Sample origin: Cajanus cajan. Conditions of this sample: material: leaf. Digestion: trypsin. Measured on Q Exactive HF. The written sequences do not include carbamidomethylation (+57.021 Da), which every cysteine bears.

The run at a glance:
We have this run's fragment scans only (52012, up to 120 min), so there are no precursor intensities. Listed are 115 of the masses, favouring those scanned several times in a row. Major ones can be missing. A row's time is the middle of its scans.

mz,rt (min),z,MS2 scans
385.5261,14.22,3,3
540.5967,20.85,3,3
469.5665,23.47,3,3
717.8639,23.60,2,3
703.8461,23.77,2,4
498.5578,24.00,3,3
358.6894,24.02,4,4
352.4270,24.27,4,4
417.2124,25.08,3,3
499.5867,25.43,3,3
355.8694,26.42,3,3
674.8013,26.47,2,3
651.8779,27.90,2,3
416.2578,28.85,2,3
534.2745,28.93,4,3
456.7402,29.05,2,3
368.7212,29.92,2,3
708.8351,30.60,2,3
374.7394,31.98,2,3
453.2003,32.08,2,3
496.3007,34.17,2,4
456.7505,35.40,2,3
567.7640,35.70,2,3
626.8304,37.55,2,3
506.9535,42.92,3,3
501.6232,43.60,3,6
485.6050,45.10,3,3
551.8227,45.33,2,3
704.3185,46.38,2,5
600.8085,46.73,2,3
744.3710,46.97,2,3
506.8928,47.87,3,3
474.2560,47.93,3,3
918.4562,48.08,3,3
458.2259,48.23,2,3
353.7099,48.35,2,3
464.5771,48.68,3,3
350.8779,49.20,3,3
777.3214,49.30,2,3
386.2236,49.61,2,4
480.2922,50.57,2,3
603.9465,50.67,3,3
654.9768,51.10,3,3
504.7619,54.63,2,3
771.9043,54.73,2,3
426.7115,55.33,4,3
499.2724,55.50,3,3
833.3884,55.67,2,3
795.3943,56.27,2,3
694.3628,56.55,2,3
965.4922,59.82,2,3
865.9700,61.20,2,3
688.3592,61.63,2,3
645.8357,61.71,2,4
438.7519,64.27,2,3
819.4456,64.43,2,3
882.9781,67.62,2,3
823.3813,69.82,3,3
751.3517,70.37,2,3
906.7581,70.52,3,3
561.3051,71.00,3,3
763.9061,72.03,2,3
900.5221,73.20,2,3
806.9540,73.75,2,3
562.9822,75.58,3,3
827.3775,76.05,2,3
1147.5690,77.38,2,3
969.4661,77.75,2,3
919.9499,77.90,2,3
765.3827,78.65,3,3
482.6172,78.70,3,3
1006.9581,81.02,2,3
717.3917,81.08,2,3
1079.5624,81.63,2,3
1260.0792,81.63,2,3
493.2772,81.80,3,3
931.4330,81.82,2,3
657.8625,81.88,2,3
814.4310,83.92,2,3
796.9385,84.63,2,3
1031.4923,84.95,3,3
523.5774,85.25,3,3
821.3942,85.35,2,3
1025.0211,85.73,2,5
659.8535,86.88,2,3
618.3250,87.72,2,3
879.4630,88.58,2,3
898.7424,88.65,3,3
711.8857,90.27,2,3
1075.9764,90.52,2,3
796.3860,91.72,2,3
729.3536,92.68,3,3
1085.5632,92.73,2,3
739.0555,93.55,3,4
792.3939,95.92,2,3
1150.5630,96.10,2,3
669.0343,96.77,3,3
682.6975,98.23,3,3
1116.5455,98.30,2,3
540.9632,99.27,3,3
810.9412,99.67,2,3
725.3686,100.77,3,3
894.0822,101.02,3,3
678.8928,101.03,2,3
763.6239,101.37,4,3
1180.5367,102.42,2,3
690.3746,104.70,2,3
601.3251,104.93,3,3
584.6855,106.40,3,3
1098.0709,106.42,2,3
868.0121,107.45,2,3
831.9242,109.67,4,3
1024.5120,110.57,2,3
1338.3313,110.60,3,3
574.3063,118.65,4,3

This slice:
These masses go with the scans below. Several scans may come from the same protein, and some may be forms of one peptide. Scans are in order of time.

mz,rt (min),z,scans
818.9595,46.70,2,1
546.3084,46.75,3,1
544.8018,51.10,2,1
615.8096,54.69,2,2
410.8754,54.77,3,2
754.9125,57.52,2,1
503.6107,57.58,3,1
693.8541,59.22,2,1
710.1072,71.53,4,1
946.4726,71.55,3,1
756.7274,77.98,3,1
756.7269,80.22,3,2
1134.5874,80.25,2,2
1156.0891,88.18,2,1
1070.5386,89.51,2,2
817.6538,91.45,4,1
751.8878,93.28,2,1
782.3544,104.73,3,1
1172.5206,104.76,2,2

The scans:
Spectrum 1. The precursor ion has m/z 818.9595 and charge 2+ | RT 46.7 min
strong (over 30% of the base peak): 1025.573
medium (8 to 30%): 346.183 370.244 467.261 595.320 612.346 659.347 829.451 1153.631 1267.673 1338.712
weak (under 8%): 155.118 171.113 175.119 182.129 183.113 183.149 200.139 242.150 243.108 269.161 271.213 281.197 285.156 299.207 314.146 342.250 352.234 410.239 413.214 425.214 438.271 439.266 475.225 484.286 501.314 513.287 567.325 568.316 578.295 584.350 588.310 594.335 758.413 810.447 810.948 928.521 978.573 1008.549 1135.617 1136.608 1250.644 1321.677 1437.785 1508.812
Rank 1: KAVANQPVAVAIEGGGR
Certainty: near certain, 99%
Other contenders: none in contention
Fragment assignments:
ion	m/z
internal AV	171.113
y_1	175.119
b_2-H2O	182.129
b_2-NH3	183.113
b_2	200.139
internal AVA	242.150
internal NQ	243.108
a_3	271.213
b_3-H2O	281.197
internal VAN	285.156
b_3	299.207
internal ANQ	314.146
a_4	342.250
y_4	346.183
b_4-H2O	352.234
b_4	370.244
internal VANQ	413.214
internal PVAVA	438.271
b_5-NH3	467.261
y_5	475.225
b_5	484.286
y_11++	513.287
y_12-H2O++	568.316
a_6	584.350
y_6	588.310
b_6-H2O	594.335
b_6-NH3	595.320
b_6	612.346
y_7	659.347
y_8	758.413
p-NH3++	810.447
p-NH3++ isotope	810.948
y_9	829.451
y_10	928.521
b_10	978.573
y_11-NH3	1008.549
y_11	1025.573
y_12-H2O	1135.617
y_12-NH3	1136.608
y_12	1153.631
y_13-NH3	1250.644
y_13	1267.673
y_14-NH3	1321.677
y_14	1338.712
y_15	1437.785
y_16	1508.812

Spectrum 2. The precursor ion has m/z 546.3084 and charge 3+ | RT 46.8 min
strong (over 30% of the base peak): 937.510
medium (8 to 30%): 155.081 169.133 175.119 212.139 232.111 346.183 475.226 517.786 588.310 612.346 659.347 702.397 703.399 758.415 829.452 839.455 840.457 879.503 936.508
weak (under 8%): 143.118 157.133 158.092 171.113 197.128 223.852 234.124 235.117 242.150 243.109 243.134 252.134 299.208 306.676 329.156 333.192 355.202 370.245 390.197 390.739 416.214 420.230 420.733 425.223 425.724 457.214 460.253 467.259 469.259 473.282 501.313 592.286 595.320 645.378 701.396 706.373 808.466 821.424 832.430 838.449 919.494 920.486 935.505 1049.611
Same neutral mass as scan 1, in a different charge state and at about the same time. Recurring here: scan 1's b_6, y_1, y_4, y_5, y_6, y_7, y_8 and y_9.
Rank 1: KAVANQPVAVAIEGGGR
Certainty: near certain, 99%
Other contenders: none in contention
Fragment assignments:
ion	m/z
y_1-NH3	158.092
y_1	175.119
internal AVA	242.150
b_3	299.208
b_6++	306.676
y_4-NH3	329.156
y_4	346.183
b_7++	355.202
b_4	370.245
y_5-H2O	457.214
b_5-NH3	467.259
y_5	475.226
y_6	588.310
b_6-NH3	595.320
b_6	612.346
y_7	659.347
b_15++	703.399
y_8	758.415
b_8	808.466
y_9	829.452
b_9	879.503
b_11	1049.611

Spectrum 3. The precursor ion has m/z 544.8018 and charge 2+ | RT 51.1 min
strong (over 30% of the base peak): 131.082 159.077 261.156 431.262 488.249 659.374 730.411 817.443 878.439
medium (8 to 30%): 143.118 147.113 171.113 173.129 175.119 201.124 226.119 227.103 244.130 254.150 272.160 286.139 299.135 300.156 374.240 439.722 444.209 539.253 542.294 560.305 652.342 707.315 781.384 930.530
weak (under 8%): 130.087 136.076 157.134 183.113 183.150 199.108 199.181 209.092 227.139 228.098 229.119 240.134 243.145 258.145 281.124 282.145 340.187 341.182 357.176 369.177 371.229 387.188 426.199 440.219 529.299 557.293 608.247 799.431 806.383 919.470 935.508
Rank 1: SAISAVEGINK
Certainty: near certain, 99%
Other contenders: none in contention
Fragment assignments:
ion	m/z
y_1-NH3	130.087
a_2	131.082
internal AV-CO	143.118
y_1	147.113
b_2	159.077
internal AV	171.113
internal IS-CO	173.129
internal IS-H2O	183.113
internal IS	201.124
internal VE	229.119
internal SAV-H2O	240.134
y_2-H2O	243.145
y_2-NH3	244.130
b_3-H2O	254.150
internal SAV	258.145
y_2	261.156
b_3	272.160
internal AVE-H2O	282.145
internal VEG	286.139
internal AVE	300.156
b_4-H2O	341.182
internal AVEG	357.176
internal ISAV	371.229
y_3	374.240
internal SAVE	387.188
y_4	431.262
b_6	529.299
y_5-H2O	542.294
y_5	560.305
y_6	659.374
y_7	730.411
y_8-H2O	799.431
y_8	817.443
y_9	930.530

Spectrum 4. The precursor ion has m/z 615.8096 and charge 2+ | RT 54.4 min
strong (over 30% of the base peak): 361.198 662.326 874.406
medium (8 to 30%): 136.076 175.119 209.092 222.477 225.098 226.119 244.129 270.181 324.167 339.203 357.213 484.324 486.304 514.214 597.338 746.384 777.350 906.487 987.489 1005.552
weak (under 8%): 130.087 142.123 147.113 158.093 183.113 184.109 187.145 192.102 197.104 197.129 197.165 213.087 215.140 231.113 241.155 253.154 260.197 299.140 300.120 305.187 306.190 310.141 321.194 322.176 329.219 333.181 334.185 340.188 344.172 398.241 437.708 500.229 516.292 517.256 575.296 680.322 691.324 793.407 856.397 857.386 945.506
Rank 1: DKLPDSVDWR
Certainty: near certain, 99%
Other contenders: none in contention
Fragment assignments:
ion	m/z
y_1-NH3	158.093
y_1	175.119
internal PD	213.087
b_2-H2O	226.119
b_2	244.129
internal PDS	300.120
a_3	329.219
b_3-H2O	339.203
b_3-NH3	340.188
y_2-NH3	344.172
b_3	357.213
y_2	361.198
y_7++	437.708
internal PDSVD	514.214
y_4	575.296
y_5	662.326
y_6	777.350
y_7-H2O	856.397
y_7-NH3	857.386
y_7	874.406
y_8	987.489

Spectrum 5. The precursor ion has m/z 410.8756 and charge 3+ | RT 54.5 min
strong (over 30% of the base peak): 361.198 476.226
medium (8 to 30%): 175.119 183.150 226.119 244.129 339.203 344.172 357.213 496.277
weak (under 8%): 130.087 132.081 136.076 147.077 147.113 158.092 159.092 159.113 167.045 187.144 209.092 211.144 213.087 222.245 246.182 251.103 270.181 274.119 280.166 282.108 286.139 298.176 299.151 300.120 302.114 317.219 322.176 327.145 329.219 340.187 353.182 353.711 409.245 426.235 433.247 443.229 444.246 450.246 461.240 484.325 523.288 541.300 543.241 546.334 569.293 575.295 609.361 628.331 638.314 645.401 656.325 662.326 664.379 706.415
The same neutral mass as scan 4, in a different charge state and at about the same time. Shared peaks include that scan's b_2, b_3, y_1, y_2, y_4 and y_5.
Rank 1: DKLPDSVDWR
Certainty: near certain, 99%
Other contenders: none in contention
Fragment assignments:
ion	m/z
y_1-NH3	158.092
immonium W	159.092
y_1	175.119
internal LP-CO	183.150
internal LP	211.144
internal PD	213.087
b_2-H2O	226.119
b_2	244.129
internal DW-CO	274.119
internal PDS-H2O	282.108
internal PDS	300.120
internal DW	302.114
a_3	329.219
b_3-H2O	339.203
b_3-NH3	340.187
y_2-NH3	344.172
b_3	357.213
y_2	361.198
y_3	476.226
a_5	541.300
b_5	569.293
y_4	575.295
a_6	628.331
b_6-H2O	638.314
b_6	656.325
y_5	662.326

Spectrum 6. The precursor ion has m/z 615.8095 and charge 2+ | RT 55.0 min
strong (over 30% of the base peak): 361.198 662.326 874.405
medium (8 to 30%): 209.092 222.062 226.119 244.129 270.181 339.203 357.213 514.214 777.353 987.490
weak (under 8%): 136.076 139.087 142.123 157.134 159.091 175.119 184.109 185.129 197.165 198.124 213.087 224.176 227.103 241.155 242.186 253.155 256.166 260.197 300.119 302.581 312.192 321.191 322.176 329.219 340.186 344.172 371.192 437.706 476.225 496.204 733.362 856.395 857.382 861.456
The same precursor as scan 4. Recurring here: scan 4's b_3, y_1, y_2, y_5, y_6, y_7, y_7++ and y_8.
Rank 1: DKLPDSVDWR
Certainty: near certain, 99%
Other contenders: none in contention
Fragment assignments:
ion	m/z
immonium W	159.091
y_1	175.119
internal PD	213.087
b_2-H2O	226.119
b_2-NH3	227.103
internal KL	242.186
b_2	244.129
internal PDS	300.119
a_3	329.219
b_3-H2O	339.203
b_3-NH3	340.186
y_2-NH3	344.172
b_3	357.213
y_2	361.198
y_7++	437.706
y_3	476.225
internal PDSVD	514.214
y_5	662.326
y_6	777.353
y_7-H2O	856.395
y_7-NH3	857.382
y_7	874.405
y_8	987.490

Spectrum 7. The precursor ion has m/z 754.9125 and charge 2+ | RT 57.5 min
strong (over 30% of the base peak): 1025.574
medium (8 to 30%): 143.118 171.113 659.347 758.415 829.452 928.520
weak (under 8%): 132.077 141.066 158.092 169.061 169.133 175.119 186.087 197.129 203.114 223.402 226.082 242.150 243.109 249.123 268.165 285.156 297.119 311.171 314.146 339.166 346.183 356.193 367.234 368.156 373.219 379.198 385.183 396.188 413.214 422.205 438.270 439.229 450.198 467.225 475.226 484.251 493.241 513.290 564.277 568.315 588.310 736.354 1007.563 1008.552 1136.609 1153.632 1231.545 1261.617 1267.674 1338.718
Relative to scan 2, the neutral mass is about 128.09 Da lighter. The peaks in common include scan 2's y_1, y_4, y_5, y_6, y_7, y_8 and y_9. Moved by the same mass: scan 2's b_3 to 171.113 (b_2 here), b_4 to 242.150 (b_3 here), b_6 to 484.251 (b_5 here).
Rank 1: AVANQPVAVAIEGGGR
Certainty: near certain, 99%
Other contenders: none in contention
Fragment assignments:
ion	m/z
a_2	143.118
y_1-NH3	158.092
internal PV-CO	169.133
b_2	171.113
y_1	175.119
internal AN	186.087
internal PV	197.129
b_3	242.150
internal NQ	243.109
internal PVA	268.165
internal VAN	285.156
internal ANQ	314.146
b_4-NH3	339.166
y_4	346.183
b_4	356.193
internal PVAV	367.234
internal VANQ	413.214
internal PVAVA	438.270
internal NQPV	439.229
b_5-NH3	467.225
y_5	475.226
b_5	484.251
y_11++	513.290
b_6-NH3	564.277
y_12-H2O++	568.315
y_6	588.310
y_7	659.347
y_8	758.415
y_9	829.452
y_10	928.520
y_11-H2O	1007.563
y_11-NH3	1008.552
y_11	1025.574
y_12-NH3	1136.609
y_12	1153.632
y_13	1267.674
y_14	1338.718

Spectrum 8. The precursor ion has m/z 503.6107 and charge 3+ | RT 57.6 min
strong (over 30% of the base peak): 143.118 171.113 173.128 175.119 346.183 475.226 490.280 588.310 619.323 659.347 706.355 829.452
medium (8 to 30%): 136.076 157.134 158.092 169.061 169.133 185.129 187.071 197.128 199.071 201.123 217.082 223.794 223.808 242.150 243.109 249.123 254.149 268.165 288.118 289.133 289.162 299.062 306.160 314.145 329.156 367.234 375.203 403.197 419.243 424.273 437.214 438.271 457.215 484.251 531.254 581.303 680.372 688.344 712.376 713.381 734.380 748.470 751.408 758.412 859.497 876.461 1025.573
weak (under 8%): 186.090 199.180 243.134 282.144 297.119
The same neutral mass as scan 7, in a different charge state and at about the same time. Recurring here: scan 7's y_1, y_4, y_5, y_6, y_7, y_8, y_9 and y_11.
Rank 1: AVANQPVAVAIEGGGR
Certainty: near certain, 99%
Other contenders: none in contention
Fragment assignments:
ion	m/z
a_2	143.118
internal AI-CO	157.134
y_1-NH3	158.092
internal EG-H2O	169.061
internal PV-CO	169.133
b_2	171.113
y_1	175.119
internal AI	185.129
internal EG	187.071
internal PV	197.128
b_3	242.150
internal NQ	243.109
internal IE	243.134
internal PVA	268.165
y_3	289.162
internal ANQ	314.145
y_4-NH3	329.156
y_4	346.183
internal PVAV	367.234
internal PVAVA	438.271
y_5-H2O	457.215
y_5	475.226
b_5	484.251
b_6	581.303
y_6	588.310
y_7	659.347
b_7	680.372
b_8-NH3	734.380
b_8	751.408
y_8	758.412
y_9	829.452
y_11	1025.573

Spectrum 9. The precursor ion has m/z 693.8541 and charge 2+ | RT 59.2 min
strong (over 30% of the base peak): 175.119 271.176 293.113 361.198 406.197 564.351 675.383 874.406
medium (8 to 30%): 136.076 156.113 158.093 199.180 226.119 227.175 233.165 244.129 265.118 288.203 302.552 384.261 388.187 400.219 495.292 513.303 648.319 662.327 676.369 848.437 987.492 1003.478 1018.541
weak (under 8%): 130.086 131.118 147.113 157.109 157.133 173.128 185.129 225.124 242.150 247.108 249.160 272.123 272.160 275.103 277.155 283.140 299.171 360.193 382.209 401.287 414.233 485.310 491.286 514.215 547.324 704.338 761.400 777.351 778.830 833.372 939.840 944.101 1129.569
Against scan 5, the neutral mass is about 156.09 Da heavier. The peaks in common include scan 5's y_1, y_2 and y_5. Moved by the same mass: that scan's b_2 to 400.219 (b_4 here), b_3 to 513.303 (b_5 here).
Rank 1: VGDKLPDSVDWR
Certainty: near certain, 99%
Other contenders: none in contention
Fragment assignments:
ion	m/z
y_1-H2O	157.109
y_1-NH3	158.093
y_1	175.119
a_3	244.129
b_3	272.123
y_2	361.198
b_4-H2O	382.209
b_4	400.219
internal GDKL	414.233
a_5	485.310
b_5-H2O	495.292
b_5	513.303
internal PDSVD	514.215
y_5	662.327
y_6	777.351
y_7	874.406
y_8	987.492
Further peaks fit a co-eluting peptide: IQQGLSIGSDEIK, 2+, precursor 694.38. Ions: y_1 147.113, b_2 242.150, y_6 648.319, y_7 761.400, y_8 848.437, y_10 1018.541

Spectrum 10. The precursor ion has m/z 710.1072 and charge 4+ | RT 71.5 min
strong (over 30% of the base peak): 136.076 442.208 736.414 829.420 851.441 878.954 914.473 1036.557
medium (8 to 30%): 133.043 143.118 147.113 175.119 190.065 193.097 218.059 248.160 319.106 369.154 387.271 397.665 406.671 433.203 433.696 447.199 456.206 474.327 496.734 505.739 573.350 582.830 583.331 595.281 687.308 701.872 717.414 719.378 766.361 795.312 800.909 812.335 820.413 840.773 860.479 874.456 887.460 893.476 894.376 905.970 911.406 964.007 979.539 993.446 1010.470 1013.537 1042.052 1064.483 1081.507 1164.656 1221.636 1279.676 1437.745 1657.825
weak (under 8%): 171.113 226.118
Rank 1: CGTALDHGVVAVGYGTDKGKDYWIVR
Certainty: near certain, 99%
Other contenders: none in contention
Fragment assignments:
ion	m/z
a_1	133.043
immonium Y	136.076
internal VA-CO	143.118
internal VA	171.113
y_1	175.119
a_2	190.065
b_2	218.059
b_3	319.106
b_7-H2O++	369.154
y_3	387.271
b_8-H2O++	397.665
b_8++	406.671
b_9-H2O++	447.199
b_9++	456.206
b_10-H2O++	496.734
b_10++	505.739
y_4	573.350
y_9++	582.830
y_9++ isotope	583.331
y_12++	719.378
y_5	736.414
y_13++	800.909
b_8	812.335
y_14-H2O++	820.413
y_14++	829.420
y_6	851.441
y_15++	878.954
b_9	911.406
y_16++	914.473
y_17++	964.007
y_7	979.539
b_10	1010.470
y_18++	1013.537
y_8	1036.557
y_19++	1042.052
b_11	1081.507
y_9	1164.656
y_10	1279.676
y_12	1437.745
y_14	1657.825

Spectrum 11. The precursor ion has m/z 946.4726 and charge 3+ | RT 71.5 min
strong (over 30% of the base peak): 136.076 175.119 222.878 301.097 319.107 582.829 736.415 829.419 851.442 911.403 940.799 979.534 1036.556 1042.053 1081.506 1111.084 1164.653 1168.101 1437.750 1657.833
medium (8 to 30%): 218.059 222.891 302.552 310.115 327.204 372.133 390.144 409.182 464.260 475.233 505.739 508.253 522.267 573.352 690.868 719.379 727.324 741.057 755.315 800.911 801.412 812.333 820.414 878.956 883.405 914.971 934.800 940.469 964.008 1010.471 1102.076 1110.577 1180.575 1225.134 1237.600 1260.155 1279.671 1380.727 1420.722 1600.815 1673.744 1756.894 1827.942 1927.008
Same neutral mass as scan 10, in a different charge state and at about the same time. Shared peaks include that scan's y_12, y_12++, y_13++, y_14, y_14++, y_15++, y_17++ and y_19++.
Rank 1: CGTALDHGVVAVGYGTDKGKDYWIVR
Certainty: near certain, 99%
Other contenders: none in contention
Fragment assignments:
ion	m/z
immonium Y	136.076
y_1	175.119
b_2	218.059
b_3-H2O	301.097
internal DHG	310.115
b_3	319.107
internal GVVA	327.204
b_4-H2O	372.133
b_4	390.144
internal DHGV	409.182
b_10++	505.739
y_4	573.352
y_9++	582.829
y_11++	690.868
y_12++	719.379
a_7	727.324
y_5	736.415
b_7	755.315
y_13++	800.911
y_13++ isotope	801.412
b_8	812.333
y_14-H2O++	820.414
y_14++	829.419
y_6	851.442
y_15++	878.956
a_9	883.405
b_9	911.403
p-H2O+++	940.469
p-NH3+++	940.799
y_17++	964.008
y_7	979.534
b_10	1010.471
y_8	1036.556
y_19++	1042.053
b_11	1081.506
y_20-NH3++	1102.076
y_20++	1110.577
y_20++ isotope	1111.084
y_9	1164.653
y_21++	1168.101
b_12	1180.575
b_13	1237.600
y_23++	1260.155
y_10	1279.671
y_11	1380.727
y_12-NH3	1420.722
y_12	1437.750
y_13	1600.815
y_14	1657.833
b_17	1673.744
y_15	1756.894
y_16	1827.942
y_17	1927.008

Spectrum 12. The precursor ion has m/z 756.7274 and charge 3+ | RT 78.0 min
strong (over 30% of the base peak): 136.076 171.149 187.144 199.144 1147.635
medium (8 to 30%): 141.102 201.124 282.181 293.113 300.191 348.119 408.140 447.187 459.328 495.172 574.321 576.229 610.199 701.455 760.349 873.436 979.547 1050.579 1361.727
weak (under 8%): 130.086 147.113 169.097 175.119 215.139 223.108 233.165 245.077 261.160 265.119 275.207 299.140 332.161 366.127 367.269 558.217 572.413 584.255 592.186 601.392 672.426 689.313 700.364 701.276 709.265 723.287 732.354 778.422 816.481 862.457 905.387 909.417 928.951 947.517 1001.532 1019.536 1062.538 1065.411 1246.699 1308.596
Rank 1: VVTIDSYEDVPAYDEIALKK
Certainty: near certain, 99%
Other contenders: none in contention
Fragment assignments:
ion	m/z
y_1-NH3	130.086
immonium Y	136.076
internal PA-CO	141.102
y_1	147.113
internal PA	169.097
a_2	171.149
internal TI-CO	187.144
b_2	199.144
internal VT	201.124
internal TI	215.139
internal ED	245.077
internal YE-CO	265.119
y_2	275.207
b_3-H2O	282.181
internal YE	293.113
b_3	300.191
internal PAY	332.161
internal DSY-H2O	348.119
internal DSY	366.127
internal YED	408.140
internal PAYD	447.187
y_4	459.328
internal DSYE	495.172
y_5	572.413
y_10++	574.321
internal PAYDE	576.229
internal PAYDEI	689.313
y_6	701.455
y_7	816.481
y_8	979.547
y_9	1050.579
y_10	1147.635
y_11	1246.699
y_12	1361.727

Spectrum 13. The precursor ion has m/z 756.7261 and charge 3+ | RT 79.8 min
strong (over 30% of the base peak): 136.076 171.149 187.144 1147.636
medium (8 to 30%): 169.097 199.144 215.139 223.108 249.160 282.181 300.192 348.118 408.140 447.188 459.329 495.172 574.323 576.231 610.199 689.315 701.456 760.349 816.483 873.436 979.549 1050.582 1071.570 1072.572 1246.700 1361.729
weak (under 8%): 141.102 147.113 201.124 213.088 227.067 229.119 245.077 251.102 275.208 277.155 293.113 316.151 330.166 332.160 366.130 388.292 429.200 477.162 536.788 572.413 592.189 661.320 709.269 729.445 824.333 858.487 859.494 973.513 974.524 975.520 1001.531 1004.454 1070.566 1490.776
The same precursor as scan 12, but 2 min later. Recurring here: that scan's y_6, y_7, y_8, y_9, y_10, y_10++, y_11 and y_12.
Rank 1: VVTIDSYEDVPAYDEIALKK
Certainty: near certain, 99%
Other contenders: none in contention
Fragment assignments:
ion	m/z
immonium Y	136.076
internal PA-CO	141.102
y_1	147.113
internal PA	169.097
a_2	171.149
internal TI-CO	187.144
b_2	199.144
internal VT	201.124
internal TI	215.139
internal SY-CO	223.108
internal ED-H2O	227.067
internal ID	229.119
internal ED	245.077
internal SY	251.102
y_2	275.208
b_3-H2O	282.181
internal YE	293.113
b_3	300.192
internal IDS	316.151
internal TID	330.166
internal PAY	332.160
internal DSY-H2O	348.118
internal DSY	366.130
y_3	388.292
internal YED	408.140
internal DEIA	429.200
internal PAYD	447.188
y_4	459.329
internal DSYE	495.172
y_5	572.413
y_10++	574.323
internal PAYDE	576.231
internal PAYDEI	689.315
y_6	701.456
y_7	816.483
y_8	979.549
b_9-H2O	1004.454
y_9	1050.582
y_10	1147.636
y_11	1246.700
y_12	1361.729
y_13	1490.776

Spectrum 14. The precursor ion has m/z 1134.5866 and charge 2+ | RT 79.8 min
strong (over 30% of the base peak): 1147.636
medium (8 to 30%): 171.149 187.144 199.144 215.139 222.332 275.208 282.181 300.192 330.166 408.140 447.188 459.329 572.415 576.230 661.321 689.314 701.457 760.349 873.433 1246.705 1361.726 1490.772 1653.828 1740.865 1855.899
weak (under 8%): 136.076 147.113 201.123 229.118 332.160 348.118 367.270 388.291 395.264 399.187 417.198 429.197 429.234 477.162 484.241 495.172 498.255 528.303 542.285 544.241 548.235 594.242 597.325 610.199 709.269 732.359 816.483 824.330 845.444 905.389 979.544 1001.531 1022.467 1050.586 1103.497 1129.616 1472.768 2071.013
Same neutral mass as scan 12, in a different charge state, but 2 min later. Recurring here: that scan's y_5, y_6, y_7, y_8, y_9, y_10, y_11 and y_12.
Rank 1: VVTIDSYEDVPAYDEIALKK
Certainty: near certain, 99%
Other contenders: none in contention
Fragment assignments:
ion	m/z
immonium Y	136.076
y_1	147.113
a_2	171.149
internal TI-CO	187.144
b_2	199.144
internal VT	201.123
internal TI	215.139
internal ID	229.118
y_2	275.208
b_3-H2O	282.181
b_3	300.192
internal TID	330.166
internal PAY	332.160
y_3	388.291
b_4-H2O	395.264
internal YED	408.140
internal TIDS	417.198
internal DEIA	429.197
internal VTID	429.234
internal PAYD	447.188
y_4	459.329
internal DSYE	495.172
b_5	528.303
y_5	572.415
internal PAYDE	576.230
b_6-H2O	597.325
internal PAYDEI	689.314
y_6	701.457
y_7	816.483
y_8	979.544
b_9	1022.467
y_9	1050.586
y_10-H2O	1129.616
y_10	1147.636
y_11	1246.705
y_12	1361.726
y_13-H2O	1472.768
y_13	1490.772
y_14	1653.828
y_15	1740.865
y_16	1855.899

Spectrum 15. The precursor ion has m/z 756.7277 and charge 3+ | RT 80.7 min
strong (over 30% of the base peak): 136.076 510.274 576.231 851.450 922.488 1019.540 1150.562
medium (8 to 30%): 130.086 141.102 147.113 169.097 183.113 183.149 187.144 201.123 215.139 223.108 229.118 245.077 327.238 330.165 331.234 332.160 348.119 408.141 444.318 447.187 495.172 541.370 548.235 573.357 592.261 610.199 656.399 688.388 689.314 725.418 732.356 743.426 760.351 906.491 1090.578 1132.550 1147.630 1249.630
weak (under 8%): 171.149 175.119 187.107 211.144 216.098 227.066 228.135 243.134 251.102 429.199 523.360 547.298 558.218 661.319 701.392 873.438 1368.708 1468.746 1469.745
Rank 1: KVVTIDSYEDVPAYDEIALK
Certainty: near certain, 99%
Other contenders: none in contention
Fragment assignments:
ion	m/z
y_1-NH3	130.086
immonium Y	136.076
internal PA-CO	141.102
y_1	147.113
internal PA	169.097
internal VT-H2O	183.113
internal TI-CO	187.144
internal VT	201.123
b_2-NH3	211.144
internal TI	215.139
internal SY-CO	223.108
internal ED-H2O	227.066
internal ID	229.118
internal EI	243.134
internal ED	245.077
internal SY	251.102
b_3	327.238
internal TID	330.165
y_3	331.234
internal PAY	332.160
internal YED	408.141
internal DEIA	429.199
y_4	444.318
internal PAYD	447.187
internal DSYE	495.172
y_9++	510.274
b_5-H2O	523.360
b_5	541.370
y_5	573.357
internal PAYDE	576.231
b_6	656.399
y_6	688.388
internal PAYDEI	689.314
b_7-H2O	725.418
b_7	743.426
y_7	851.450
b_8	906.491
y_8	922.488
y_9	1019.540
b_10-H2O	1132.550
b_10	1150.562
b_11	1249.630

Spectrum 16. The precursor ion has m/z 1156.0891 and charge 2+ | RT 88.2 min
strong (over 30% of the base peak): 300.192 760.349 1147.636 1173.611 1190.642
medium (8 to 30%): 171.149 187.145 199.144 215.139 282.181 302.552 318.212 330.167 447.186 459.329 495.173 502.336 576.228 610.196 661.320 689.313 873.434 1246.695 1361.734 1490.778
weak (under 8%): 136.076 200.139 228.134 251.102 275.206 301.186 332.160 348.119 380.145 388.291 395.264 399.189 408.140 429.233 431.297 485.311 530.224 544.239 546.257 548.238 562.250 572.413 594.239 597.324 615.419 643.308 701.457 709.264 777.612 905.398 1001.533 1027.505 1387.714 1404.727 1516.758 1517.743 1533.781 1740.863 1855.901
Rank 1: no confident match

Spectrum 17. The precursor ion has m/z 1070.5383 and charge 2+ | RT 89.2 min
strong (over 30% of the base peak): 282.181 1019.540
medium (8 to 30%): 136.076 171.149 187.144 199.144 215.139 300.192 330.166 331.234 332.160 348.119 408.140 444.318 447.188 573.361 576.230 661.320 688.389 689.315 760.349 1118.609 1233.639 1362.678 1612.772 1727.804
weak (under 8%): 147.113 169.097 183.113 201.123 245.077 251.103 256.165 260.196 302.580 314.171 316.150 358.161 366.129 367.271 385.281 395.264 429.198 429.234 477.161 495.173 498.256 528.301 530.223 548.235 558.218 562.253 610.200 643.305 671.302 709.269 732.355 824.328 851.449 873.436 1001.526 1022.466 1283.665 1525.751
Against scan 13, this peptide measures about 128.09 Da lighter. The peaks in common include scan 13's b_2, b_3 and y_1. Shifted by that mass: scan 13's y_3 to 260.196 (y_2 here), y_4 to 331.234 (y_3 here), y_5 to 444.318 (y_4 here), y_6 to 573.361 (y_5 here), y_7 to 688.389 (y_6 here).
Rank 1: VVTIDSYEDVPAYDEIALK
Certainty: near certain, 99%
Other contenders: none in contention
Fragment assignments:
ion	m/z
immonium Y	136.076
y_1	147.113
internal PA	169.097
a_2	171.149
internal VT-H2O	183.113
internal TI-CO	187.144
b_2	199.144
internal VT	201.123
internal TI	215.139
internal ED	245.077
internal SY	251.103
y_2	260.196
b_3-H2O	282.181
b_3	300.192
internal EIA	314.171
internal IDS	316.150
internal TID	330.166
y_3	331.234
internal PAY	332.160
internal DSY-H2O	348.119
internal DEI	358.161
internal DSY	366.129
b_4-H2O	395.264
internal YED	408.140
internal DEIA	429.198
internal VTID	429.234
y_4	444.318
internal PAYD	447.188
internal DSYE	495.173
b_5	528.301
y_5	573.361
internal PAYDE	576.230
y_6	688.389
internal PAYDEI	689.315
y_7	851.449
y_9-H2O	1001.526
y_9	1019.540
b_9	1022.466
y_10	1118.609
y_11	1233.639
y_12	1362.678
y_13	1525.751
y_14	1612.772
y_15	1727.804

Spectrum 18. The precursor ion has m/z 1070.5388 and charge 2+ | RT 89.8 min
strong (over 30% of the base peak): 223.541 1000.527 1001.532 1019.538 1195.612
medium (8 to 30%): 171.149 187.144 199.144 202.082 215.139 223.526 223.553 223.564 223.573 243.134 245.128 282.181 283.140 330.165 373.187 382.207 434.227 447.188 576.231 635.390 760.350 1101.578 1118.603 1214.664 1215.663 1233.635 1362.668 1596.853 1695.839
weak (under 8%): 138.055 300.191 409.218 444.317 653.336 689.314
The same precursor as scan 17. The peaks in common include scan 17's b_2, b_3, y_4, y_9, y_10, y_11 and y_12.
Rank 1: VVTIDSYEDVPAYDEIALK
Certainty: very likely, 90%
Other contenders: none in contention
Fragment assignments:
ion	m/z
a_2	171.149
b_2	199.144
b_3-H2O	282.181
b_3	300.191
internal TID	330.165
y_4	444.317
internal PAYD	447.188
internal PAYDE	576.231
internal PAYDEI	689.314
y_9-H2O	1001.532
y_9	1019.538
y_10-NH3	1101.578
y_10	1118.603
y_11	1233.635
y_12	1362.668

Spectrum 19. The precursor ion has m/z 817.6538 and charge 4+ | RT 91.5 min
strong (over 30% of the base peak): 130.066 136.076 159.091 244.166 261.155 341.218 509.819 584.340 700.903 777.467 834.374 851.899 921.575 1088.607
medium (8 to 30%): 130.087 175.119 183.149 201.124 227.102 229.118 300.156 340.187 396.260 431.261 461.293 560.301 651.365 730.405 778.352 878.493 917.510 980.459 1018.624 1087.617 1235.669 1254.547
Rank 1: KEGAVVPIKDQGSCGSCWAFSAISAVEGINK picked at isotope +2
Certainty: very likely, 85%
Other contenders: none in contention
Fragment assignments:
ion	m/z
y_1-NH3	130.087
immonium W	159.091
y_2	261.155
internal AVE	300.156
y_4	431.261
y_5	560.301
b_6	584.340
y_7	730.405
b_18++	980.459
y_11	1088.607
y_12	1235.669

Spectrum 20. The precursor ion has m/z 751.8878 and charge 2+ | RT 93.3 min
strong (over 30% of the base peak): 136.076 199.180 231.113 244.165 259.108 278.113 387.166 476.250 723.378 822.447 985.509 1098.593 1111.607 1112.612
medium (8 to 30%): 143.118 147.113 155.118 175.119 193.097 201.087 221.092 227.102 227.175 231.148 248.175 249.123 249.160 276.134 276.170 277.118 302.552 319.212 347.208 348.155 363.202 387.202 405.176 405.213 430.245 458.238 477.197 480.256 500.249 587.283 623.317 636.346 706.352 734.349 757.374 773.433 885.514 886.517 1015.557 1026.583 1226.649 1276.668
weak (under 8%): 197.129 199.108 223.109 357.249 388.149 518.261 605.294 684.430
Rank 1: EFQLYVSGVFTGR
Certainty: near certain, 99%
Other contenders: none in contention
Fragment assignments:
ion	m/z
immonium Y	136.076
y_1	175.119
a_2	249.123
b_2-H2O	259.108
internal FQ	276.134
b_2	277.118
b_3-H2O	387.166
b_3-NH3	388.149
b_3	405.176
internal QLY	405.213
y_4	480.256
b_4-H2O	500.249
b_4	518.261
y_6	636.346
y_7-NH3	706.352
y_7	723.378
y_8	822.447
y_9	985.509
y_10	1098.593
y_11	1226.649

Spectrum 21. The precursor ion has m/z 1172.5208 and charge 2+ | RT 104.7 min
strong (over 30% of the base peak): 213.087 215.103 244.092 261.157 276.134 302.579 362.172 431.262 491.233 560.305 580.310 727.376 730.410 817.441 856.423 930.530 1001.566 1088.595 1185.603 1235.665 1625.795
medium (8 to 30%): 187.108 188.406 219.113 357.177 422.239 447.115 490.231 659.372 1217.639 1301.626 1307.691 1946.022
Relative to scan 3, this peptide measures about 1255.44 Da heavier. Recurring here: scan 3's y_2, y_4, y_5, y_6, y_7, y_8 and y_9.
Rank 1: DQGSCGSCWAFSAISAVEGINK
Certainty: near certain, 99%
Other contenders: none in contention
Fragment assignments:
ion	m/z
internal AF	219.113
b_2	244.092
y_2	261.157
internal AVEG	357.177
y_4	431.262
y_5	560.305
y_6	659.372
y_7	730.410
y_8	817.441
y_9	930.530
y_10	1001.566
y_11	1088.595
y_12	1235.665

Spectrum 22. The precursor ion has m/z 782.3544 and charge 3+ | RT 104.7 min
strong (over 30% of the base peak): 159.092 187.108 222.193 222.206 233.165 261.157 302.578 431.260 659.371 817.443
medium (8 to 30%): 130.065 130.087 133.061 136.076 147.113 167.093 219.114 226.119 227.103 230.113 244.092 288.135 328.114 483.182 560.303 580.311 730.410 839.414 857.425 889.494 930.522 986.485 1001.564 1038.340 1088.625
Rank 1: DQGSCGSCWAFSAISAVEGINK picked at isotope +1
Certainty: near certain, 99%
Other contenders: none in contention
Fragment assignments:
ion	m/z
y_1-NH3	130.087
y_1	147.113
immonium W	159.092
internal AF	219.114
b_2	244.092
y_2	261.157
y_4	431.260
y_5	560.303
y_6	659.371
y_7	730.410
y_8	817.443
y_9	930.522
y_10	1001.564
b_9	1038.340

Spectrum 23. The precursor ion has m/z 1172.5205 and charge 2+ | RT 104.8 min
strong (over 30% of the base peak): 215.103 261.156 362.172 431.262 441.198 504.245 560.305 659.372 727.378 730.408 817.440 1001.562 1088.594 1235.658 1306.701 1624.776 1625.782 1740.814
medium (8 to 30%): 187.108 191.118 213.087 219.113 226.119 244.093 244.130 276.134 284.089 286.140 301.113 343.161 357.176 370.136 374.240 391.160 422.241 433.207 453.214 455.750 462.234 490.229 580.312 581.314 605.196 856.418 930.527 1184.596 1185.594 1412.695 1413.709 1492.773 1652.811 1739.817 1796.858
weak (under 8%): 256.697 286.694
Same precursor as scan 21 and at about the same time. Shared peaks include scan 21's y_5, y_6, y_7, y_8, y_9, y_10, y_11 and y_12.
Rank 1: DQGSCGSCWAFSAISAVEGINK
Certainty: near certain, 99%
Other contenders: none in contention
Fragment assignments:
ion	m/z
internal AF-CO	191.118
internal AF	219.113
b_2	244.093
y_2-NH3	244.130
y_2	261.156
b_3-NH3	284.089
internal VEG	286.140
b_3	301.113
internal AVEG	357.176
b_4-H2O	370.136
y_3	374.240
y_4	431.262
y_5	560.305
b_6	605.196
y_6	659.372
y_7	730.408
y_8	817.440
y_9	930.527
y_10	1001.562
y_11	1088.594
y_12	1235.658
y_13	1306.701
y_14	1492.773
y_15	1652.811
y_16	1739.817
y_17	1796.858

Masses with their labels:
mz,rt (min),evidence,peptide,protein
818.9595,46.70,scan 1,KAVANQPVAVAIEGGGR,Cysteine proteinase RD21a (A0A151S0H6)
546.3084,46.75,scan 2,KAVANQPVAVAIEGGGR,Cysteine proteinase RD21a (A0A151S0H6)
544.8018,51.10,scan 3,SAISAVEGINK,Cysteine proteinase RD21a (A0A151S0H6)
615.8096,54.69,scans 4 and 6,DKLPDSVDWR,Cysteine proteinase RD21a (A0A151S0H6)
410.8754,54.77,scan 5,DKLPDSVDWR,Cysteine proteinase RD21a (A0A151S0H6)
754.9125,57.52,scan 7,AVANQPVAVAIEGGGR,Cysteine proteinase RD21a (A0A151S0H6)
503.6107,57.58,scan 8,AVANQPVAVAIEGGGR,Cysteine proteinase RD21a (A0A151S0H6)
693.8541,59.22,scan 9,VGDKLPDSVDWR,Cysteine proteinase RD21a (A0A151S0H6)
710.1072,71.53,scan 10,CGTALDHGVVAVGYGTDKGKDYWIVR,Cysteine proteinase RD21a (A0A151S0H6)
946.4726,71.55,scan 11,CGTALDHGVVAVGYGTDKGKDYWIVR,Cysteine proteinase RD21a (A0A151S0H6)
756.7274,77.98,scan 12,VVTIDSYEDVPAYDEIALKK,Cysteine proteinase RD21a (A0A151S0H6)
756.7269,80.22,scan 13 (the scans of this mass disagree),VVTIDSYEDVPAYDEIALKK,Cysteine proteinase RD21a (A0A151S0H6)
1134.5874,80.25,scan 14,VVTIDSYEDVPAYDEIALKK,Cysteine proteinase RD21a (A0A151S0H6)
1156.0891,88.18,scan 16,unknown,-
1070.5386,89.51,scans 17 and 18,VVTIDSYEDVPAYDEIALK,Cysteine proteinase RD21a (A0A151S0H6)
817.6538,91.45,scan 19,KEGAVVPIKDQGSCGSCWAFSAISAVEGINK picked at isotope +2,Cysteine proteinase RD21a (A0A151S0H6)
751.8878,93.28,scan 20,EFQLYVSGVFTGR,Cysteine proteinase RD21a (A0A151S0H6)
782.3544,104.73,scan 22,DQGSCGSCWAFSAISAVEGINK picked at isotope +1,Cysteine proteinase RD21a (A0A151S0H6)
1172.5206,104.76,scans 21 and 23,DQGSCGSCWAFSAISAVEGINK,Cysteine proteinase RD21a (A0A151S0H6)

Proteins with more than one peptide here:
- Scans 1, 2, 3, 4, 5, 6, 7, 8, 9, 10, 11, 12, 13, 14, 15, 17, 18, 19, 20, 21, 22 and 23: 12 peptides of Cysteine proteinase RD21a (KK1_030013, A0A151S0H6). These scans cover residues 128-170 and 236-311 of its 461 residues.